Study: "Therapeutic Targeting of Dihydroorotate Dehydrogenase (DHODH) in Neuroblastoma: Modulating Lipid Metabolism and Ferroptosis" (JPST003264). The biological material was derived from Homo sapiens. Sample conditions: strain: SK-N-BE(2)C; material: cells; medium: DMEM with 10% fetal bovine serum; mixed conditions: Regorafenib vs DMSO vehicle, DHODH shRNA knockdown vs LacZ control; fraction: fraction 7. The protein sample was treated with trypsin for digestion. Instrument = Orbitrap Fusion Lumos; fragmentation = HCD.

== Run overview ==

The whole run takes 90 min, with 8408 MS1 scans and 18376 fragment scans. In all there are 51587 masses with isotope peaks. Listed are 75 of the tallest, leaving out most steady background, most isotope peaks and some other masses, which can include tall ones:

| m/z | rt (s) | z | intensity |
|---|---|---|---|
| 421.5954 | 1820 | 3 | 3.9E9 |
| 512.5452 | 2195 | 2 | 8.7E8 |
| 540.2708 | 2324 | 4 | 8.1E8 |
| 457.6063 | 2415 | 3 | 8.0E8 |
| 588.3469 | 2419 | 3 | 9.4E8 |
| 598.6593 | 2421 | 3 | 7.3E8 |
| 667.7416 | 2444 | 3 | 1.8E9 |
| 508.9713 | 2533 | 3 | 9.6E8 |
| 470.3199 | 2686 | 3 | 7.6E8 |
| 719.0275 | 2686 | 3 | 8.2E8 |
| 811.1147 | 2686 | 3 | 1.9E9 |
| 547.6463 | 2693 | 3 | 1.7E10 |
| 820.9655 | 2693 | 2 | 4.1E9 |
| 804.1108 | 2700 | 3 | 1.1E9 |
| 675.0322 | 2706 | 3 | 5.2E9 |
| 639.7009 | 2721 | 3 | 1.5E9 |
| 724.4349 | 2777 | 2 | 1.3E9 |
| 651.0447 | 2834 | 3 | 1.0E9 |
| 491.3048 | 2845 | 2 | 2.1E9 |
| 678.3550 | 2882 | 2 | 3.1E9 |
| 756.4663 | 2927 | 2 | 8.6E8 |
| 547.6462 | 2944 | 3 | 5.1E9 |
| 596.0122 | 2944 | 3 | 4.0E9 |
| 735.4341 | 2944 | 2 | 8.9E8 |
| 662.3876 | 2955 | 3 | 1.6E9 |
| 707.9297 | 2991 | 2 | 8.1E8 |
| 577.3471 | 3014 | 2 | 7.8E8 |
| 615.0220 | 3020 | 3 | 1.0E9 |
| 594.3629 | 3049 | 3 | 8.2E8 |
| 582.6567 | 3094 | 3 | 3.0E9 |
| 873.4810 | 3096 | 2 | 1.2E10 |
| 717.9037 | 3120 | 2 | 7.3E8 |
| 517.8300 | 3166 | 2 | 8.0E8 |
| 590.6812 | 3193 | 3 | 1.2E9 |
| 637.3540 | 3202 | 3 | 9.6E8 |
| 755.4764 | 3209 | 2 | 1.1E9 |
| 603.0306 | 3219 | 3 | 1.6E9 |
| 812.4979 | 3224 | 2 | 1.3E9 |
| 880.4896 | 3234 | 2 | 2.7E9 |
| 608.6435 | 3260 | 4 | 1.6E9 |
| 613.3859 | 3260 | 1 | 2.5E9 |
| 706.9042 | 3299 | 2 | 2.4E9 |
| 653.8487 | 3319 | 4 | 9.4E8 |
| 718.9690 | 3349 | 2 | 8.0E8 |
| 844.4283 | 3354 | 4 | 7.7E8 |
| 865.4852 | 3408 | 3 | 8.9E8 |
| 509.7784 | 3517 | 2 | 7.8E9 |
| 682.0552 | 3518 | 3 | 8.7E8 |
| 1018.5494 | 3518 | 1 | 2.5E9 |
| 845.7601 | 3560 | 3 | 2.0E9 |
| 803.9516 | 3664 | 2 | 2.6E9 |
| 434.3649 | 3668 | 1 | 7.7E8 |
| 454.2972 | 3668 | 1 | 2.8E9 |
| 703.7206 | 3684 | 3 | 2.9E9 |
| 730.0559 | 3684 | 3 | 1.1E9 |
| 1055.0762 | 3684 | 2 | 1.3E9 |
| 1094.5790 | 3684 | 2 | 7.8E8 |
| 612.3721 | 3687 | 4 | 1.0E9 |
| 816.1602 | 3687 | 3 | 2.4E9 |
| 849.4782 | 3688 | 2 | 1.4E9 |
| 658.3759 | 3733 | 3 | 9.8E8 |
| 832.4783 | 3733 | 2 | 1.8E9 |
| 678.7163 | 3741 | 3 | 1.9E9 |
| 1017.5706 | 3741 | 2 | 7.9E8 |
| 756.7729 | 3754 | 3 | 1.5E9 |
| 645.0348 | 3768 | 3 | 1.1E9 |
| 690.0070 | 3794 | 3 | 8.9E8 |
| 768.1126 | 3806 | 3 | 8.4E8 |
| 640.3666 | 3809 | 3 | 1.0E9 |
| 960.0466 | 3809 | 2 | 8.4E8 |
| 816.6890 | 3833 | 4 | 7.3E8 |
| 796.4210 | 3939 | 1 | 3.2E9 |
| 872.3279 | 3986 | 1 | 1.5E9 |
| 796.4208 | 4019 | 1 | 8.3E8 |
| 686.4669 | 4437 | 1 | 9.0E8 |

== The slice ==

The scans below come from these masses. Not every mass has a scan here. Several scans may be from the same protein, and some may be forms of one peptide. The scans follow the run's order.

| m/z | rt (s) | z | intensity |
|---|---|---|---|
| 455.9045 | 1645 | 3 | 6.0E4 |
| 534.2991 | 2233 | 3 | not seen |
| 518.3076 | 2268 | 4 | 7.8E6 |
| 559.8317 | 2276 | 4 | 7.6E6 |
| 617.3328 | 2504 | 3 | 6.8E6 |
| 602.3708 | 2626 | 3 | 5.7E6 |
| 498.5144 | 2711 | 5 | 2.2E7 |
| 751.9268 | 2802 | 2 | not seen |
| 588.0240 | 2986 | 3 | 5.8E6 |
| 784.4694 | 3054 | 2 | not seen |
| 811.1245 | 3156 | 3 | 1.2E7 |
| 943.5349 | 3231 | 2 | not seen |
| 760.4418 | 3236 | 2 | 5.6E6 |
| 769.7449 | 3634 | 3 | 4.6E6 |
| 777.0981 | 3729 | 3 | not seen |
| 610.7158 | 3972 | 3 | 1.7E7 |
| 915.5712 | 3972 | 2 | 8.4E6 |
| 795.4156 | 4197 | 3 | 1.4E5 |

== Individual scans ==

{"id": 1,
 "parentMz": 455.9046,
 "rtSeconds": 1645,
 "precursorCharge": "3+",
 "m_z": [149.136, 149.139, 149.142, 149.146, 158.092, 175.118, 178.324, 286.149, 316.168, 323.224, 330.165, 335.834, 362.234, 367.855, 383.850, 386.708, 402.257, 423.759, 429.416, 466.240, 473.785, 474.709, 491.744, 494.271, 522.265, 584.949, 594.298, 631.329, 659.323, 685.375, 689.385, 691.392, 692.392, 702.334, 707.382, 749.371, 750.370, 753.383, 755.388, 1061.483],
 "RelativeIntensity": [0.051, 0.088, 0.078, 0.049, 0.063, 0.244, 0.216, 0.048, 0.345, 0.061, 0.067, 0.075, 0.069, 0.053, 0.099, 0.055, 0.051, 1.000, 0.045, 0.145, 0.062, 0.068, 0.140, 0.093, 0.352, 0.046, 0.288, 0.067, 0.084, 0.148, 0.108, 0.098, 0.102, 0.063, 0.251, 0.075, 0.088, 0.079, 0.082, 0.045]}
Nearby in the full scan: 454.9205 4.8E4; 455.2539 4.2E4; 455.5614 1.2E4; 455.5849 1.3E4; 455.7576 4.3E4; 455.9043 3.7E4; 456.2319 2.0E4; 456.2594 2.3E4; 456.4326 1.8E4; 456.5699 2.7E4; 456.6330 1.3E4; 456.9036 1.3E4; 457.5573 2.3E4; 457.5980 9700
Ranked matches:
  [TMTpro]-GC[Carbamidomethyl]HLQYQR (prob. 0.99)
Protein: Transmembrane protein 132A (TMEM132A, Q24JP5)
Annotated peaks: 158.092: y1-NH3+, 175.118: y1+, 286.149: y2-NH3+, 330.165: b3++, 362.234: b1+, 386.708: b4++, 466.240: y3+, 494.271: a2+, 522.265: b2+, 594.298: y4+, 631.329: a3+, 659.323: b3+, 707.382: y5+

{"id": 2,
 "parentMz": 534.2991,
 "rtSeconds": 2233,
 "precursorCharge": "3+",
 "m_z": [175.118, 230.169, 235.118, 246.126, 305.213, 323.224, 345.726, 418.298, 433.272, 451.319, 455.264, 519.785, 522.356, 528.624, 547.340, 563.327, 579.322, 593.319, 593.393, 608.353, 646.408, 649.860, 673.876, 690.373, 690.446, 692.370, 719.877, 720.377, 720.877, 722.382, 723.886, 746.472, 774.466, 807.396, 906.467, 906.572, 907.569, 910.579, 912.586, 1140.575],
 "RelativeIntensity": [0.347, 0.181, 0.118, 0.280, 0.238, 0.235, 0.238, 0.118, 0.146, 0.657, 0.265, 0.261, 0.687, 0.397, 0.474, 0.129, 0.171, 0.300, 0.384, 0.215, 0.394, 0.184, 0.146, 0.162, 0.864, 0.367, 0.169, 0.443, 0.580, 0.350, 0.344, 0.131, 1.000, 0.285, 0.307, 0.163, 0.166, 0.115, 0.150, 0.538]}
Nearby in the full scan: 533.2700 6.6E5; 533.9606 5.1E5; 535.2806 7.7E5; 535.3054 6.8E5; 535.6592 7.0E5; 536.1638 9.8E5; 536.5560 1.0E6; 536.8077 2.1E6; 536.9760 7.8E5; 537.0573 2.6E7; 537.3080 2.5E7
Ranked matches:
  [TMTpro]-RPHVDEFLQR (prob. 0.99)
Protein: Carboxy-terminal domain RNA polymerase II polypeptide A small phosphatase 1 (CTDSP1, Q9GZU7) (or a close relative)
Annotated peaks: 175.118: y1+, 305.213: intact tag, 455.264: b5++, 519.785: b6++, 528.624: prec-NH3+++, 563.327: y4+, 593.319: b7++, 649.860: b8++, 692.370: y5+, 807.396: y6+, 906.467: y7+, 1140.575: y9+

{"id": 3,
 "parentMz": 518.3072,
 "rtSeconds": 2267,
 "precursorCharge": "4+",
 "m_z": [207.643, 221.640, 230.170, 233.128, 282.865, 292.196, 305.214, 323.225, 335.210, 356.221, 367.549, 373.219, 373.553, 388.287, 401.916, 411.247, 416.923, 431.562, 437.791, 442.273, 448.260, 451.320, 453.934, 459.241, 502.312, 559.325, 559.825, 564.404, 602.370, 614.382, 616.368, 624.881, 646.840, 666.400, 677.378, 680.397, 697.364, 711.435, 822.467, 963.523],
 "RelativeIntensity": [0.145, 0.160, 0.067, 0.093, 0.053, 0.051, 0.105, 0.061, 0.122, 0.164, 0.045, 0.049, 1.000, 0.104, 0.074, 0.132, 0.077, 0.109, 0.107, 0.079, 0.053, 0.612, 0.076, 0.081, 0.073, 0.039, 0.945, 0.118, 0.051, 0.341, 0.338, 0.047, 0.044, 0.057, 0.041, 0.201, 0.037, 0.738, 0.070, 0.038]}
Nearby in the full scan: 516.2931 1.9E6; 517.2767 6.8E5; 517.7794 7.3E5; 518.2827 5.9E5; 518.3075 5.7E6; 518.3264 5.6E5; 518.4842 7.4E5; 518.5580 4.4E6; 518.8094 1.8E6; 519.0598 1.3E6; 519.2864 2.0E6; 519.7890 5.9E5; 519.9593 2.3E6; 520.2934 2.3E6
Ranked matches:
  [TMTpro]-HK[TMTpro]EDLQPYK[TMTpro] (prob. 0.99)
Protein: DnaJ homolog subfamily C member 13 (DNAJC13, O75165)
Annotated peaks: 221.640: b1++, 292.196: b2+++, 305.214: intact tag, 335.210: b3+++, 356.221: y3++, 373.553: b4+++, 411.247: b5+++, 437.791: b2++, 442.273: b1+, 451.320: y1+, 453.934: b6+++, 502.312: b3++, 559.825: b4++, 614.382: y2+, 616.368: b5++, 677.378: int. K[TMTpro]ED, 680.397: b6++, 711.435: y3+, 822.467: y4-NH3+

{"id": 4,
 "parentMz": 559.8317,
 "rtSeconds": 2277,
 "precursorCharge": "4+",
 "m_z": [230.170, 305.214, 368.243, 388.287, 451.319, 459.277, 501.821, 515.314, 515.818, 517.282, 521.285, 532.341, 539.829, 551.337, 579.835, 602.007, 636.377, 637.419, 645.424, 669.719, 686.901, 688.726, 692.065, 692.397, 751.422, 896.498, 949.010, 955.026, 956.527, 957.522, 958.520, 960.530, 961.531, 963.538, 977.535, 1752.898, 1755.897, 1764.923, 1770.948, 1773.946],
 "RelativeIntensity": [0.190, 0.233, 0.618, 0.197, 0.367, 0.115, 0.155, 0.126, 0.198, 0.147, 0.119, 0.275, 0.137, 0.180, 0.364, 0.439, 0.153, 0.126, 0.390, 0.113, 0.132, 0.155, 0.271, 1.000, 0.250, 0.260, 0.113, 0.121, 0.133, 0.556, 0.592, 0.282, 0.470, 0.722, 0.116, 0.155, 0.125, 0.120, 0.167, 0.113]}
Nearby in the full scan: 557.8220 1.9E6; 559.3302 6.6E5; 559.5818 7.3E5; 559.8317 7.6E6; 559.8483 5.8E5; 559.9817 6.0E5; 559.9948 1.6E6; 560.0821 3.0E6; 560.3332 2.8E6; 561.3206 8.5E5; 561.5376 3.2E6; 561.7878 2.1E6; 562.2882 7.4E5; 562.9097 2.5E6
Ranked matches:
  [TMTpro]-EK[TMTpro]YEITEQRK[TMTpro] (prob. 0.99)
Protein: Large ribosomal subunit protein eL6 (RPL6, Q02878)
Annotated peaks: 305.214: intact tag, 368.243: y3++, 451.319: y1+, 515.314: b3++, 539.829: y6++, 579.835: b4++, 636.377: b5++, 686.901: b6++, 751.422: b7++

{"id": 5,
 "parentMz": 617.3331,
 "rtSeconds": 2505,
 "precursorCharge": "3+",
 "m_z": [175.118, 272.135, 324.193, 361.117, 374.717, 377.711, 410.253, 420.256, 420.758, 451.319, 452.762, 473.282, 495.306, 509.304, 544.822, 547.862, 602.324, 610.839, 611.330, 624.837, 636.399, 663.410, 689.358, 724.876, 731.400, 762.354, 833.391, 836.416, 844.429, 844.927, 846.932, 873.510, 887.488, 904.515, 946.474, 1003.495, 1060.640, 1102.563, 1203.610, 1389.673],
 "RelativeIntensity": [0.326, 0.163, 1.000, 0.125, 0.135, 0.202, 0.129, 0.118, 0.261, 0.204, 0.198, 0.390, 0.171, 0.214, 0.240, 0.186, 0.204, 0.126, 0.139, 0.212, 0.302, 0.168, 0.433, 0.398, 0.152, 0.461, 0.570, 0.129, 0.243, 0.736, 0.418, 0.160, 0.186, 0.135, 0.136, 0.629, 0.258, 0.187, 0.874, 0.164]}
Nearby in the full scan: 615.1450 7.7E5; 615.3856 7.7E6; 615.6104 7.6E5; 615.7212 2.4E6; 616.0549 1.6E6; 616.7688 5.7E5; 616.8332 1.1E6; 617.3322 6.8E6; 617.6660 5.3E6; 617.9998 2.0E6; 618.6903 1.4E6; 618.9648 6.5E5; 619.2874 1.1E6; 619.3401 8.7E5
Ranked matches:
  [TMTpro]-RADTVGLAC[Carbamidomethyl]EAINR (prob. 0.99)
Protein: DnaJ homolog subfamily C member 13 (DNAJC13, O75165)
Annotated peaks: 175.118: y1+, 272.135: y2-NH3+, 324.193: b3++, 361.117: int. AC[Carbamidomethyl]E, 374.717: b4++, 452.762: b6++, 473.282: y4+, 509.304: b7++, 544.822: b8++, 602.324: y5+, 611.330: prec-H2O+++, 624.837: b9++, 689.358: b10++, 724.876: b11++, 731.400: b4-NH3+, 762.354: y6+, 833.391: y7+, 887.488: b6-NH3+, 904.515: b6+, 946.474: y8+, 1003.495: y9+, 1102.563: y10+, 1203.610: y11+, 1389.673: y13+

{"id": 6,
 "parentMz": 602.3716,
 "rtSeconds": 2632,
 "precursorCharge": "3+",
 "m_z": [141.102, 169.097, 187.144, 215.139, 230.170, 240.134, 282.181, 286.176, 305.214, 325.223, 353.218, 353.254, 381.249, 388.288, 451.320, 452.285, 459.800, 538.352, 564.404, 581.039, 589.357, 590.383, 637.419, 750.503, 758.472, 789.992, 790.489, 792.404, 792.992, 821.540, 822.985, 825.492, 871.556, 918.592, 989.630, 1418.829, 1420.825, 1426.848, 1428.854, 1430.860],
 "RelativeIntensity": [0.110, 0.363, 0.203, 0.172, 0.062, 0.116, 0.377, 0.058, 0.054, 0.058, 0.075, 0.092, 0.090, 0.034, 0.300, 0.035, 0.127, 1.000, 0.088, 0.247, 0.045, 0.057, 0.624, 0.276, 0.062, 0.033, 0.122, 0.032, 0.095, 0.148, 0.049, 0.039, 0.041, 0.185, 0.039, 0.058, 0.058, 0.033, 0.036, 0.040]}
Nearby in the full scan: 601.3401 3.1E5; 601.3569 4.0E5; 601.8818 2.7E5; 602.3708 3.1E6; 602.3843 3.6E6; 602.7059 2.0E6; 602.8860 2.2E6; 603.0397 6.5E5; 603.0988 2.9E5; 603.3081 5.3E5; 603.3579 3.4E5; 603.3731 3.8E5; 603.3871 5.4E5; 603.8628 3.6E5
Ranked matches: none found

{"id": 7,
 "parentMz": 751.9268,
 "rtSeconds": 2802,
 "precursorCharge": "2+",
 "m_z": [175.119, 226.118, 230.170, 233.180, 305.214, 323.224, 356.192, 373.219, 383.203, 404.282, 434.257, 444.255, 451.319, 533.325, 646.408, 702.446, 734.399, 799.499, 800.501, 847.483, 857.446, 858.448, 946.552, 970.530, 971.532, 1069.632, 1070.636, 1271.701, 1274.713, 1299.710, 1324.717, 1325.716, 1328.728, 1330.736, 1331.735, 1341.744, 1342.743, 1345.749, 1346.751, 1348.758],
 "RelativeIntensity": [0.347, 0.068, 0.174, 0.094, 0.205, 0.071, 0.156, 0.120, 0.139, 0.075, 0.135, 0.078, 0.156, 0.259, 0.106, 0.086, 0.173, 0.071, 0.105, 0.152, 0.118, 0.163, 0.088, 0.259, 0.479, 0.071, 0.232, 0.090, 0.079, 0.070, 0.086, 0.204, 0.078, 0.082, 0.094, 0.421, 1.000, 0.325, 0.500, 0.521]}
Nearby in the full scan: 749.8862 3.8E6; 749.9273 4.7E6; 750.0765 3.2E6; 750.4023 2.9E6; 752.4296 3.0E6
Ranked matches:
  [TMTpro]-LDIPTGTTPQR (prob. 0.90)
Protein: Kinesin-like protein KIF11 (KIF11, P52732)
Annotated peaks: 175.119: y1+, 305.214: intact tag, 383.203: y3-NH3+, 533.325: b2+, 646.408: b3+, 857.446: y8+, 970.530: y9+, 1328.728: b10+
Looks chimeric with: [TMTpro]-ETQALVLAPTR, 2+, precursor 751.94. Ions: 373.219: y3+, 444.255: y4+, 734.399: b4+, 847.483: b5+, 946.552: b6+, 1069.632: y10+

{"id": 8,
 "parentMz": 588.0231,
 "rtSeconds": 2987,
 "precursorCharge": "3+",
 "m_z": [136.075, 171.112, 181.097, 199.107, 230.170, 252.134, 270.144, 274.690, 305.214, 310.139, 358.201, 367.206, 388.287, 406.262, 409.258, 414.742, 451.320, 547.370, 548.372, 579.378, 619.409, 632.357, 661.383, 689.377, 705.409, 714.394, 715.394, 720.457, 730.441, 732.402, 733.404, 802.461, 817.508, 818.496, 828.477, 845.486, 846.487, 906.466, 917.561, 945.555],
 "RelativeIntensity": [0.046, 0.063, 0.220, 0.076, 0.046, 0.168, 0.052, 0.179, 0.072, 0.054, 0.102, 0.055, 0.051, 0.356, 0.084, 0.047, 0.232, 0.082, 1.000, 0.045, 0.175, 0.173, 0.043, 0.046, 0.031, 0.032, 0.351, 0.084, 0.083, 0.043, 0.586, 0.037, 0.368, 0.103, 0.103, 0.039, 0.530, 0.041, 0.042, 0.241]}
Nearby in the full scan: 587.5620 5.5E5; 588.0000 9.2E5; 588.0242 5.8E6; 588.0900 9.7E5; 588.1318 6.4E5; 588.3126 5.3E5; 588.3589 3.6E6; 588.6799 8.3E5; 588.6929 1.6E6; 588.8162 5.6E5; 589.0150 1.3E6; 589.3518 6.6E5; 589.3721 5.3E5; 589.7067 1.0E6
Ranked matches:
  [TMTpro]-TPETLVPTAPK[TMTpro] (prob. 0.99)
Protein: Mediator of DNA damage checkpoint protein 1 (MDC1, Q14676)
Annotated peaks: 171.112: int. PT-CO, 181.097: int. PT-H2O, 199.107: int. PT, 252.134: int. PTA-H2O, 270.144: int. PTA, 274.690: y2++, 305.214: intact tag, 406.262: b1+, 409.258: y5++, 451.320: y1+, 548.372: y2+, 619.409: y3+, 632.357: b3+, 705.409: a4+, 715.394: b4-H2O+, 720.457: y4+, 733.404: b4+, 817.508: y5+, 818.496: a5+, 828.477: b5-H2O+, 846.487: b5+, 917.561: a6+, 945.555: b6+

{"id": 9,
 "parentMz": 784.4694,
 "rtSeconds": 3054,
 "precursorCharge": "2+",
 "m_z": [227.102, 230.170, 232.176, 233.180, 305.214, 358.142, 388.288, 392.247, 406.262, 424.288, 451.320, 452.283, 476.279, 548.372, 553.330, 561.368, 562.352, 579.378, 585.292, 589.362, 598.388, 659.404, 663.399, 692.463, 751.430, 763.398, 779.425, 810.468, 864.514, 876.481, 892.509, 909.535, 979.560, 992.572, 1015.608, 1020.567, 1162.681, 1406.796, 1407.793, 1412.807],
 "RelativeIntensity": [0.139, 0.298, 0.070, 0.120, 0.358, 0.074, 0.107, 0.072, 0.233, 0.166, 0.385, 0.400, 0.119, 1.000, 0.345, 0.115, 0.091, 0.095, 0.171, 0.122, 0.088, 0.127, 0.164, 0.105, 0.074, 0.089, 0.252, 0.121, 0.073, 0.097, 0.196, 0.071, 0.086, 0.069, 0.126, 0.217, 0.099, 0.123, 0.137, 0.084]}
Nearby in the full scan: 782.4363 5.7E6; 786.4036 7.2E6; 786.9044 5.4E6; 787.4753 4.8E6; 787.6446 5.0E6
Ranked matches:
  [TMTpro]-FTPELQPK[TMTpro] (prob. 0.99)
Protein: Mediator of DNA damage checkpoint protein 1 (MDC1, Q14676)
Annotated peaks: 227.102: int. PE, 305.214: intact tag, 424.288: a1+, 451.320: y1+, 452.283: b1+, 548.372: y2+, 553.330: b2+, 659.404: y3-NH3+, 751.430: a4+, 779.425: b4+, 864.514: a5+, 892.509: b5+, 992.572: a6+, 1015.608: y6+, 1020.567: b6+

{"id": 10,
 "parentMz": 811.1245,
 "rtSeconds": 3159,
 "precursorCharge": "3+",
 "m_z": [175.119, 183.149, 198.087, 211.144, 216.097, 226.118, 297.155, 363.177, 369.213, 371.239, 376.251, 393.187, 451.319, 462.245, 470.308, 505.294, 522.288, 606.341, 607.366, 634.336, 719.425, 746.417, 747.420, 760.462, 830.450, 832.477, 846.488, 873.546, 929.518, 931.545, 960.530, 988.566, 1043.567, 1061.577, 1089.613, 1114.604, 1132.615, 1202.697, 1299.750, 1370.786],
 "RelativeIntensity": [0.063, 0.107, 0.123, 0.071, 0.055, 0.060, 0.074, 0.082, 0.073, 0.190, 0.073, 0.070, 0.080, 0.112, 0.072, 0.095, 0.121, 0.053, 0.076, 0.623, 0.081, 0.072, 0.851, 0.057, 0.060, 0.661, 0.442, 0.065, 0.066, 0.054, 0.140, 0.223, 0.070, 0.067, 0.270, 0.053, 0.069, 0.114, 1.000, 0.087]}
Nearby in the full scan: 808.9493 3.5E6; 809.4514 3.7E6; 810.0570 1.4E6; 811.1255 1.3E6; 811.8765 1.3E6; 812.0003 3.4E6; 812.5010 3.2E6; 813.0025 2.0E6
Ranked matches:
  [TMTpro]-AEELVNTAPLTGVPQHVPVR (prob. 0.99)
Protein: Transmembrane protein 132A (TMEM132A, Q24JP5)
Annotated peaks: 175.119: y1+, 183.149: int. PL-CO, 198.087: int. NT-H2O, 211.144: int. PL, 216.097: int. NT, 226.118: int. PQ, 363.177: int. PQH, 369.213: int. PLTG, 371.239: y3+, 376.251: b1+, 462.245: int. VPQH, 470.308: y4+, 505.294: b2+, 606.341: a3+, 607.366: y5+, 634.336: b3+, 719.425: a4+, 747.420: b4+, 832.477: y7+, 846.488: b5+, 931.545: y8+, 960.530: b6+, 988.566: y9+, 1043.567: b7-H2O+, 1061.577: b7+, 1089.613: y10+, 1114.604: b8-H2O+, 1132.615: b8+, 1202.697: y11+, 1299.750: y12+, 1370.786: y13+

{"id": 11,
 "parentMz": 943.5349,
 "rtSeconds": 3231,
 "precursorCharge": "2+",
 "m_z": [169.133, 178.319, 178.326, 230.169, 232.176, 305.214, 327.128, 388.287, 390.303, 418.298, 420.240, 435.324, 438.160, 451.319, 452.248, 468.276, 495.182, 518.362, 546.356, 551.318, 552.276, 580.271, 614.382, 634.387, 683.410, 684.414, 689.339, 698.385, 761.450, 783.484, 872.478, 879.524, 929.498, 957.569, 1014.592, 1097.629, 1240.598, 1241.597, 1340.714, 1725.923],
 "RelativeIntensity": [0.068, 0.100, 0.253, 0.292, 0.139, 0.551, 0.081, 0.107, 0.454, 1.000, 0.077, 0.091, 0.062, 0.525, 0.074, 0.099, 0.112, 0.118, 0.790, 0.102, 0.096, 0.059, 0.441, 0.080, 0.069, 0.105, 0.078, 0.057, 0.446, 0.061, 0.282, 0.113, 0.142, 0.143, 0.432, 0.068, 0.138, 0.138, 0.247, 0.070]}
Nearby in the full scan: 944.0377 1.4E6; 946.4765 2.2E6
Ranked matches:
  [TMTpro]-IQPNDGPVFYK[TMTpro] (prob. 0.99)
Protein: CB1 cannabinoid receptor-interacting protein 1 (CNRIP1, Q96F85)
Annotated peaks: 305.214: intact tag, 327.128: int. PND, 390.303: a1+, 418.298: b1+, 451.319: y1+, 518.362: a2+, 546.356: b2+, 580.271: int. PNDGPV, 614.382: y2+, 761.450: y3+, 872.478: b5+, 929.498: b6+, 957.569: y5+, 1014.592: y6+, 1340.714: y9+

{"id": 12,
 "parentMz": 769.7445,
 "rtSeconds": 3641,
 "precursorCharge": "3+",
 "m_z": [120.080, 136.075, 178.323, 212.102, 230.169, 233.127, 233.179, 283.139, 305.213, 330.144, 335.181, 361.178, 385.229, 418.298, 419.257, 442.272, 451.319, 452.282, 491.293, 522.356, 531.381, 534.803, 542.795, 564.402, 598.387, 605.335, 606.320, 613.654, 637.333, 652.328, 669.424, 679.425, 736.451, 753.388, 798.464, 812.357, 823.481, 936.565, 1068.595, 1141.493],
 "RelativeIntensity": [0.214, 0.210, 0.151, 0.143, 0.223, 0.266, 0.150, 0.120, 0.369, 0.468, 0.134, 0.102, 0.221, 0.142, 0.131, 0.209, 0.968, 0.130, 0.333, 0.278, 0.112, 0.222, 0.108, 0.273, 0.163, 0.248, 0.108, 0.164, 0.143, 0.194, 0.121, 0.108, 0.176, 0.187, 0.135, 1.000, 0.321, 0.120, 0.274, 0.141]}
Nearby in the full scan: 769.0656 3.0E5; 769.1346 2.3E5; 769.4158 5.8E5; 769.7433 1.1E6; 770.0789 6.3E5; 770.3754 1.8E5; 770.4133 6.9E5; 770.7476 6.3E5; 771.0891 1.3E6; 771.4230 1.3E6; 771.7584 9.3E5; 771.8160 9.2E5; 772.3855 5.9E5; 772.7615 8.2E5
Ranked matches:
  [TMTpro]-EM[Oxidation]AC[Carbamidomethyl]PYSVLISGDIK[TMTpro] (prob. 0.99)
Protein: Protein FAM98B (FAM98B, Q52LJ0)
Annotated peaks: 136.075: Y immonium, 305.213: intact tag, 451.319: y1+, 564.402: y2+, 652.328: b3+, 679.425: y3+, 736.451: y4+, 812.357: b4+, 823.481: y5+, 936.565: y6+, 1141.493: b7-H2O+

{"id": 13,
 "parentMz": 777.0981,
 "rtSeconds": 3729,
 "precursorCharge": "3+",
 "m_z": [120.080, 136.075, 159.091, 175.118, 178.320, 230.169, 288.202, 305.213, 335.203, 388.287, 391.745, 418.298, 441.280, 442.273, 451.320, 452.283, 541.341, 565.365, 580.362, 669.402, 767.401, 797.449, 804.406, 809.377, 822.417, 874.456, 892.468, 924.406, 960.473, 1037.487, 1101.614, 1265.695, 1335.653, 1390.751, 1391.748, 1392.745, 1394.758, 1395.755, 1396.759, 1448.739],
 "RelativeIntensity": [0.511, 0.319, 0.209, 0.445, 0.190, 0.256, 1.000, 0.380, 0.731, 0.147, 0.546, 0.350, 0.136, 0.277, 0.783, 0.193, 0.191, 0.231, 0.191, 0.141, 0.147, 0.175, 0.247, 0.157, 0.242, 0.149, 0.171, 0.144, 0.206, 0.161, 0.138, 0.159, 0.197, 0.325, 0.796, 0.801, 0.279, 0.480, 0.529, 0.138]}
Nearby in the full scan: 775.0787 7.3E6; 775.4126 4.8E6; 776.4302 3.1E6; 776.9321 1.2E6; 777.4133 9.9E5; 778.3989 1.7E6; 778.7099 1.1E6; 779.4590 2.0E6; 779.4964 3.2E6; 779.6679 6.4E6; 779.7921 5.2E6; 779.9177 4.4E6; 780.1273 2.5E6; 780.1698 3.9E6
Ranked matches:
  [TMTpro]-HVQLVLGQLIDENYLDR (prob. 0.99)
Protein: E3 UFM1-protein ligase 1 (UFL1, O94874)
Annotated peaks: 136.075: Y immonium, 175.118: y1+, 305.213: intact tag, 335.203: b3++, 391.745: b4++, 441.280: b5++, 442.273: b1+, 541.341: b2+, 669.402: b3+, 809.377: y6+, 924.406: y7+, 1037.487: y8+, 1335.653: y11+, 1448.739: y12+

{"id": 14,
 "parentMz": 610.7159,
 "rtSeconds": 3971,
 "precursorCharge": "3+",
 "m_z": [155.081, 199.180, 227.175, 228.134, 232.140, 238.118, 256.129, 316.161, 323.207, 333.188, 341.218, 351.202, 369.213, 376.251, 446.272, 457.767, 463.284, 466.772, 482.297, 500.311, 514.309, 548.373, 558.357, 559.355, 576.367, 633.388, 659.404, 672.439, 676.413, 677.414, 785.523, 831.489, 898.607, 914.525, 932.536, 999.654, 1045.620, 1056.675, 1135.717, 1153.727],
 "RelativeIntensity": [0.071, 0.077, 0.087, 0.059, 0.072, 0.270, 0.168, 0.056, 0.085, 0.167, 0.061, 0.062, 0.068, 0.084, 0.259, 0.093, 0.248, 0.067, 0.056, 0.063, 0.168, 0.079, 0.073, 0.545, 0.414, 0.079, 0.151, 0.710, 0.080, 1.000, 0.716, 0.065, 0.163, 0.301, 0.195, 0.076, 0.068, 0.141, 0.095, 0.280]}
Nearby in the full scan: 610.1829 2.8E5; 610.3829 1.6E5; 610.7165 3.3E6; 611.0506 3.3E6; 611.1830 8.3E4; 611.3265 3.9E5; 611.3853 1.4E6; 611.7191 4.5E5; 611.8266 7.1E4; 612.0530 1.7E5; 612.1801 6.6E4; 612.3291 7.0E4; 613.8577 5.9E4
Ranked matches:
  [TMTpro]-ASITPGTILIILTGR (prob. 0.99)
Protein: Large ribosomal subunit protein eL6 (RPL6, Q02878)
Annotated peaks: 155.081: int. PG, 199.180: int. IL-CO, 227.175: int. IL, 232.140: y2+, 238.118: int. TPG-H2O, 256.129: int. TPG, 316.161: y3-NH3+, 333.188: y3+, 369.213: int. ITPG, 376.251: b1+, 446.272: y4+, 463.284: b2+, 482.297: int. PGTIL, 548.373: a3+, 558.357: b3-H2O+, 559.355: y5+, 576.367: b3+, 659.404: b4-H2O+, 672.439: y6+, 677.414: b4+, 785.523: y7+, 831.489: b6+, 898.607: y8+, 914.525: b7-H2O+, 932.536: b7+, 999.654: y9+, 1045.620: b8+, 1056.675: y10+, 1135.717: y11-H2O+, 1153.727: y11+

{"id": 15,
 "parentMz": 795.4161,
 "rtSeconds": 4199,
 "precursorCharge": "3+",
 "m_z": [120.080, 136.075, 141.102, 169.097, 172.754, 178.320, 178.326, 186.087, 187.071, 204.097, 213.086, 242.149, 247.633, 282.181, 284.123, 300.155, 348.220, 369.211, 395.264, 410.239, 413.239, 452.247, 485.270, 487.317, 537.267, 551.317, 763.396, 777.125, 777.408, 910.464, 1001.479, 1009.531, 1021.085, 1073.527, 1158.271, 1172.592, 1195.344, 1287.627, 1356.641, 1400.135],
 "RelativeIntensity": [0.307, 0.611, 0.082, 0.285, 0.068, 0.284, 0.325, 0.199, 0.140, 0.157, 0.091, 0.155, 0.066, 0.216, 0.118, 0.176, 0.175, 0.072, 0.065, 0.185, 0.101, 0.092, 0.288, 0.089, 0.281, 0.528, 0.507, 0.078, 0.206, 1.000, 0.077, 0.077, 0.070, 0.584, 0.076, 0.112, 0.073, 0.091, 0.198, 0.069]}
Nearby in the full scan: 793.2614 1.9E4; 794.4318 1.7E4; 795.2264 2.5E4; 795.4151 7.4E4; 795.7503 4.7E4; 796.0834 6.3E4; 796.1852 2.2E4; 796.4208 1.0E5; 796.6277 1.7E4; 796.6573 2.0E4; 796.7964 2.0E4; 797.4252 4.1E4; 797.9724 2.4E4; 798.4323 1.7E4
Ranked matches:
  [TMTpro]-M[Oxidation]VPDFYVDSIADLLPALQG (prob. 0.99)
Protein: Glycerol-3-phosphate phosphatase (PGP, A6NDG6)
Annotated peaks: 120.080: F immonium, 136.075: Y immonium, 141.102: int. PA-CO, 169.097: int. PA, 186.087: y2-H2O+, 187.071: y2-NH3+, 204.097: y2+, 213.086: int. PD, 242.149: int. LQ, 282.181: int. LPA, 300.155: y3-NH3+, 395.264: int. LLPA, 410.239: int. PALQ, 413.239: int. IADL, 452.247: b1+, 485.270: y5+, 487.317: b2-CH4SO+, 551.317: b2+, 763.396: b4+, 910.464: b5+, 1009.531: b6-CH4SO+, 1073.527: b6+, 1172.592: b7+, 1287.627: b8+, 1356.641: b9-H2O+

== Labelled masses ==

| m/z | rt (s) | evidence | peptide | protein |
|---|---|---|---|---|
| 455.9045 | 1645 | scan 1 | [TMTpro]-GC[Carbamidomethyl]HLQYQR | TMEM132A |
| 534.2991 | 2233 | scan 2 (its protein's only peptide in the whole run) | [TMTpro]-RPHVDEFLQR | CTDSP1 (or a close relative) (rests on one peptide) |
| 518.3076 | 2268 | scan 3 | [TMTpro]-HK[TMTpro]EDLQPYK[TMTpro] | DNAJC13 |
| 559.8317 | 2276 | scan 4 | [TMTpro]-EK[TMTpro]YEITEQRK[TMTpro] | RPL6 |
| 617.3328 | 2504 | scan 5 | [TMTpro]-RADTVGLAC[Carbamidomethyl]EAINR | DNAJC13 |
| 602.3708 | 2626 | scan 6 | unknown | - |
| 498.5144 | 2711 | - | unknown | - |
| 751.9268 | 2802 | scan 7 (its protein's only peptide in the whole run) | [TMTpro]-LDIPTGTTPQR | KIF11 (rests on one peptide) |
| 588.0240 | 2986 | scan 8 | [TMTpro]-TPETLVPTAPK[TMTpro] | MDC1 |
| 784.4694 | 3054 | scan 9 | [TMTpro]-FTPELQPK[TMTpro] | MDC1 |
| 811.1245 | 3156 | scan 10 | [TMTpro]-AEELVNTAPLTGVPQHVPVR | TMEM132A |
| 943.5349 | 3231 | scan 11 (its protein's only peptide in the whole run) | [TMTpro]-IQPNDGPVFYK[TMTpro] | CNRIP1 (rests on one peptide) |
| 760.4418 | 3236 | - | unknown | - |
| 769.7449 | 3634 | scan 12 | [TMTpro]-EM[Oxidation]AC[Carbamidomethyl]PYSVLISGDIK[TMTpro] | FAM98B |
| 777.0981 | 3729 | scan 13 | [TMTpro]-HVQLVLGQLIDENYLDR | UFL1 |
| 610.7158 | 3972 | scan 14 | [TMTpro]-ASITPGTILIILTGR | RPL6 |
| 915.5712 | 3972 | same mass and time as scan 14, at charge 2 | [TMTpro]-ASITPGTILIILTGR | RPL6 |
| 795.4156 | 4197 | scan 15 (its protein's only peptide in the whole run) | [TMTpro]-M[Oxidation]VPDFYVDSIADLLPALQG | PGP (rests on one peptide) |

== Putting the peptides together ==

- Scans 1 and 10: 2 peptides of Transmembrane protein 132A (TMEM132A, Q24JP5). These scans cover residues 405-424 and 538-545 of its 1023 residues.
- Scans 3 and 5: 2 peptides of DnaJ homolog subfamily C member 13 (DNAJC13, O75165). These scans cover residues 1383-1391 and 2102-2115 of its 2243 residues.
- Scans 4 and 14: 2 peptides of Large ribosomal subunit protein eL6 (RPL6, Q02878). These scans cover residues 142-156 and 238-247 of its 288 residues.
- Scans 8 and 9: 2 peptides of Mediator of DNA damage checkpoint protein 1 (MDC1, Q14676). These scans cover residues 1403-1413 and 1799-1806 of its 2089 residues.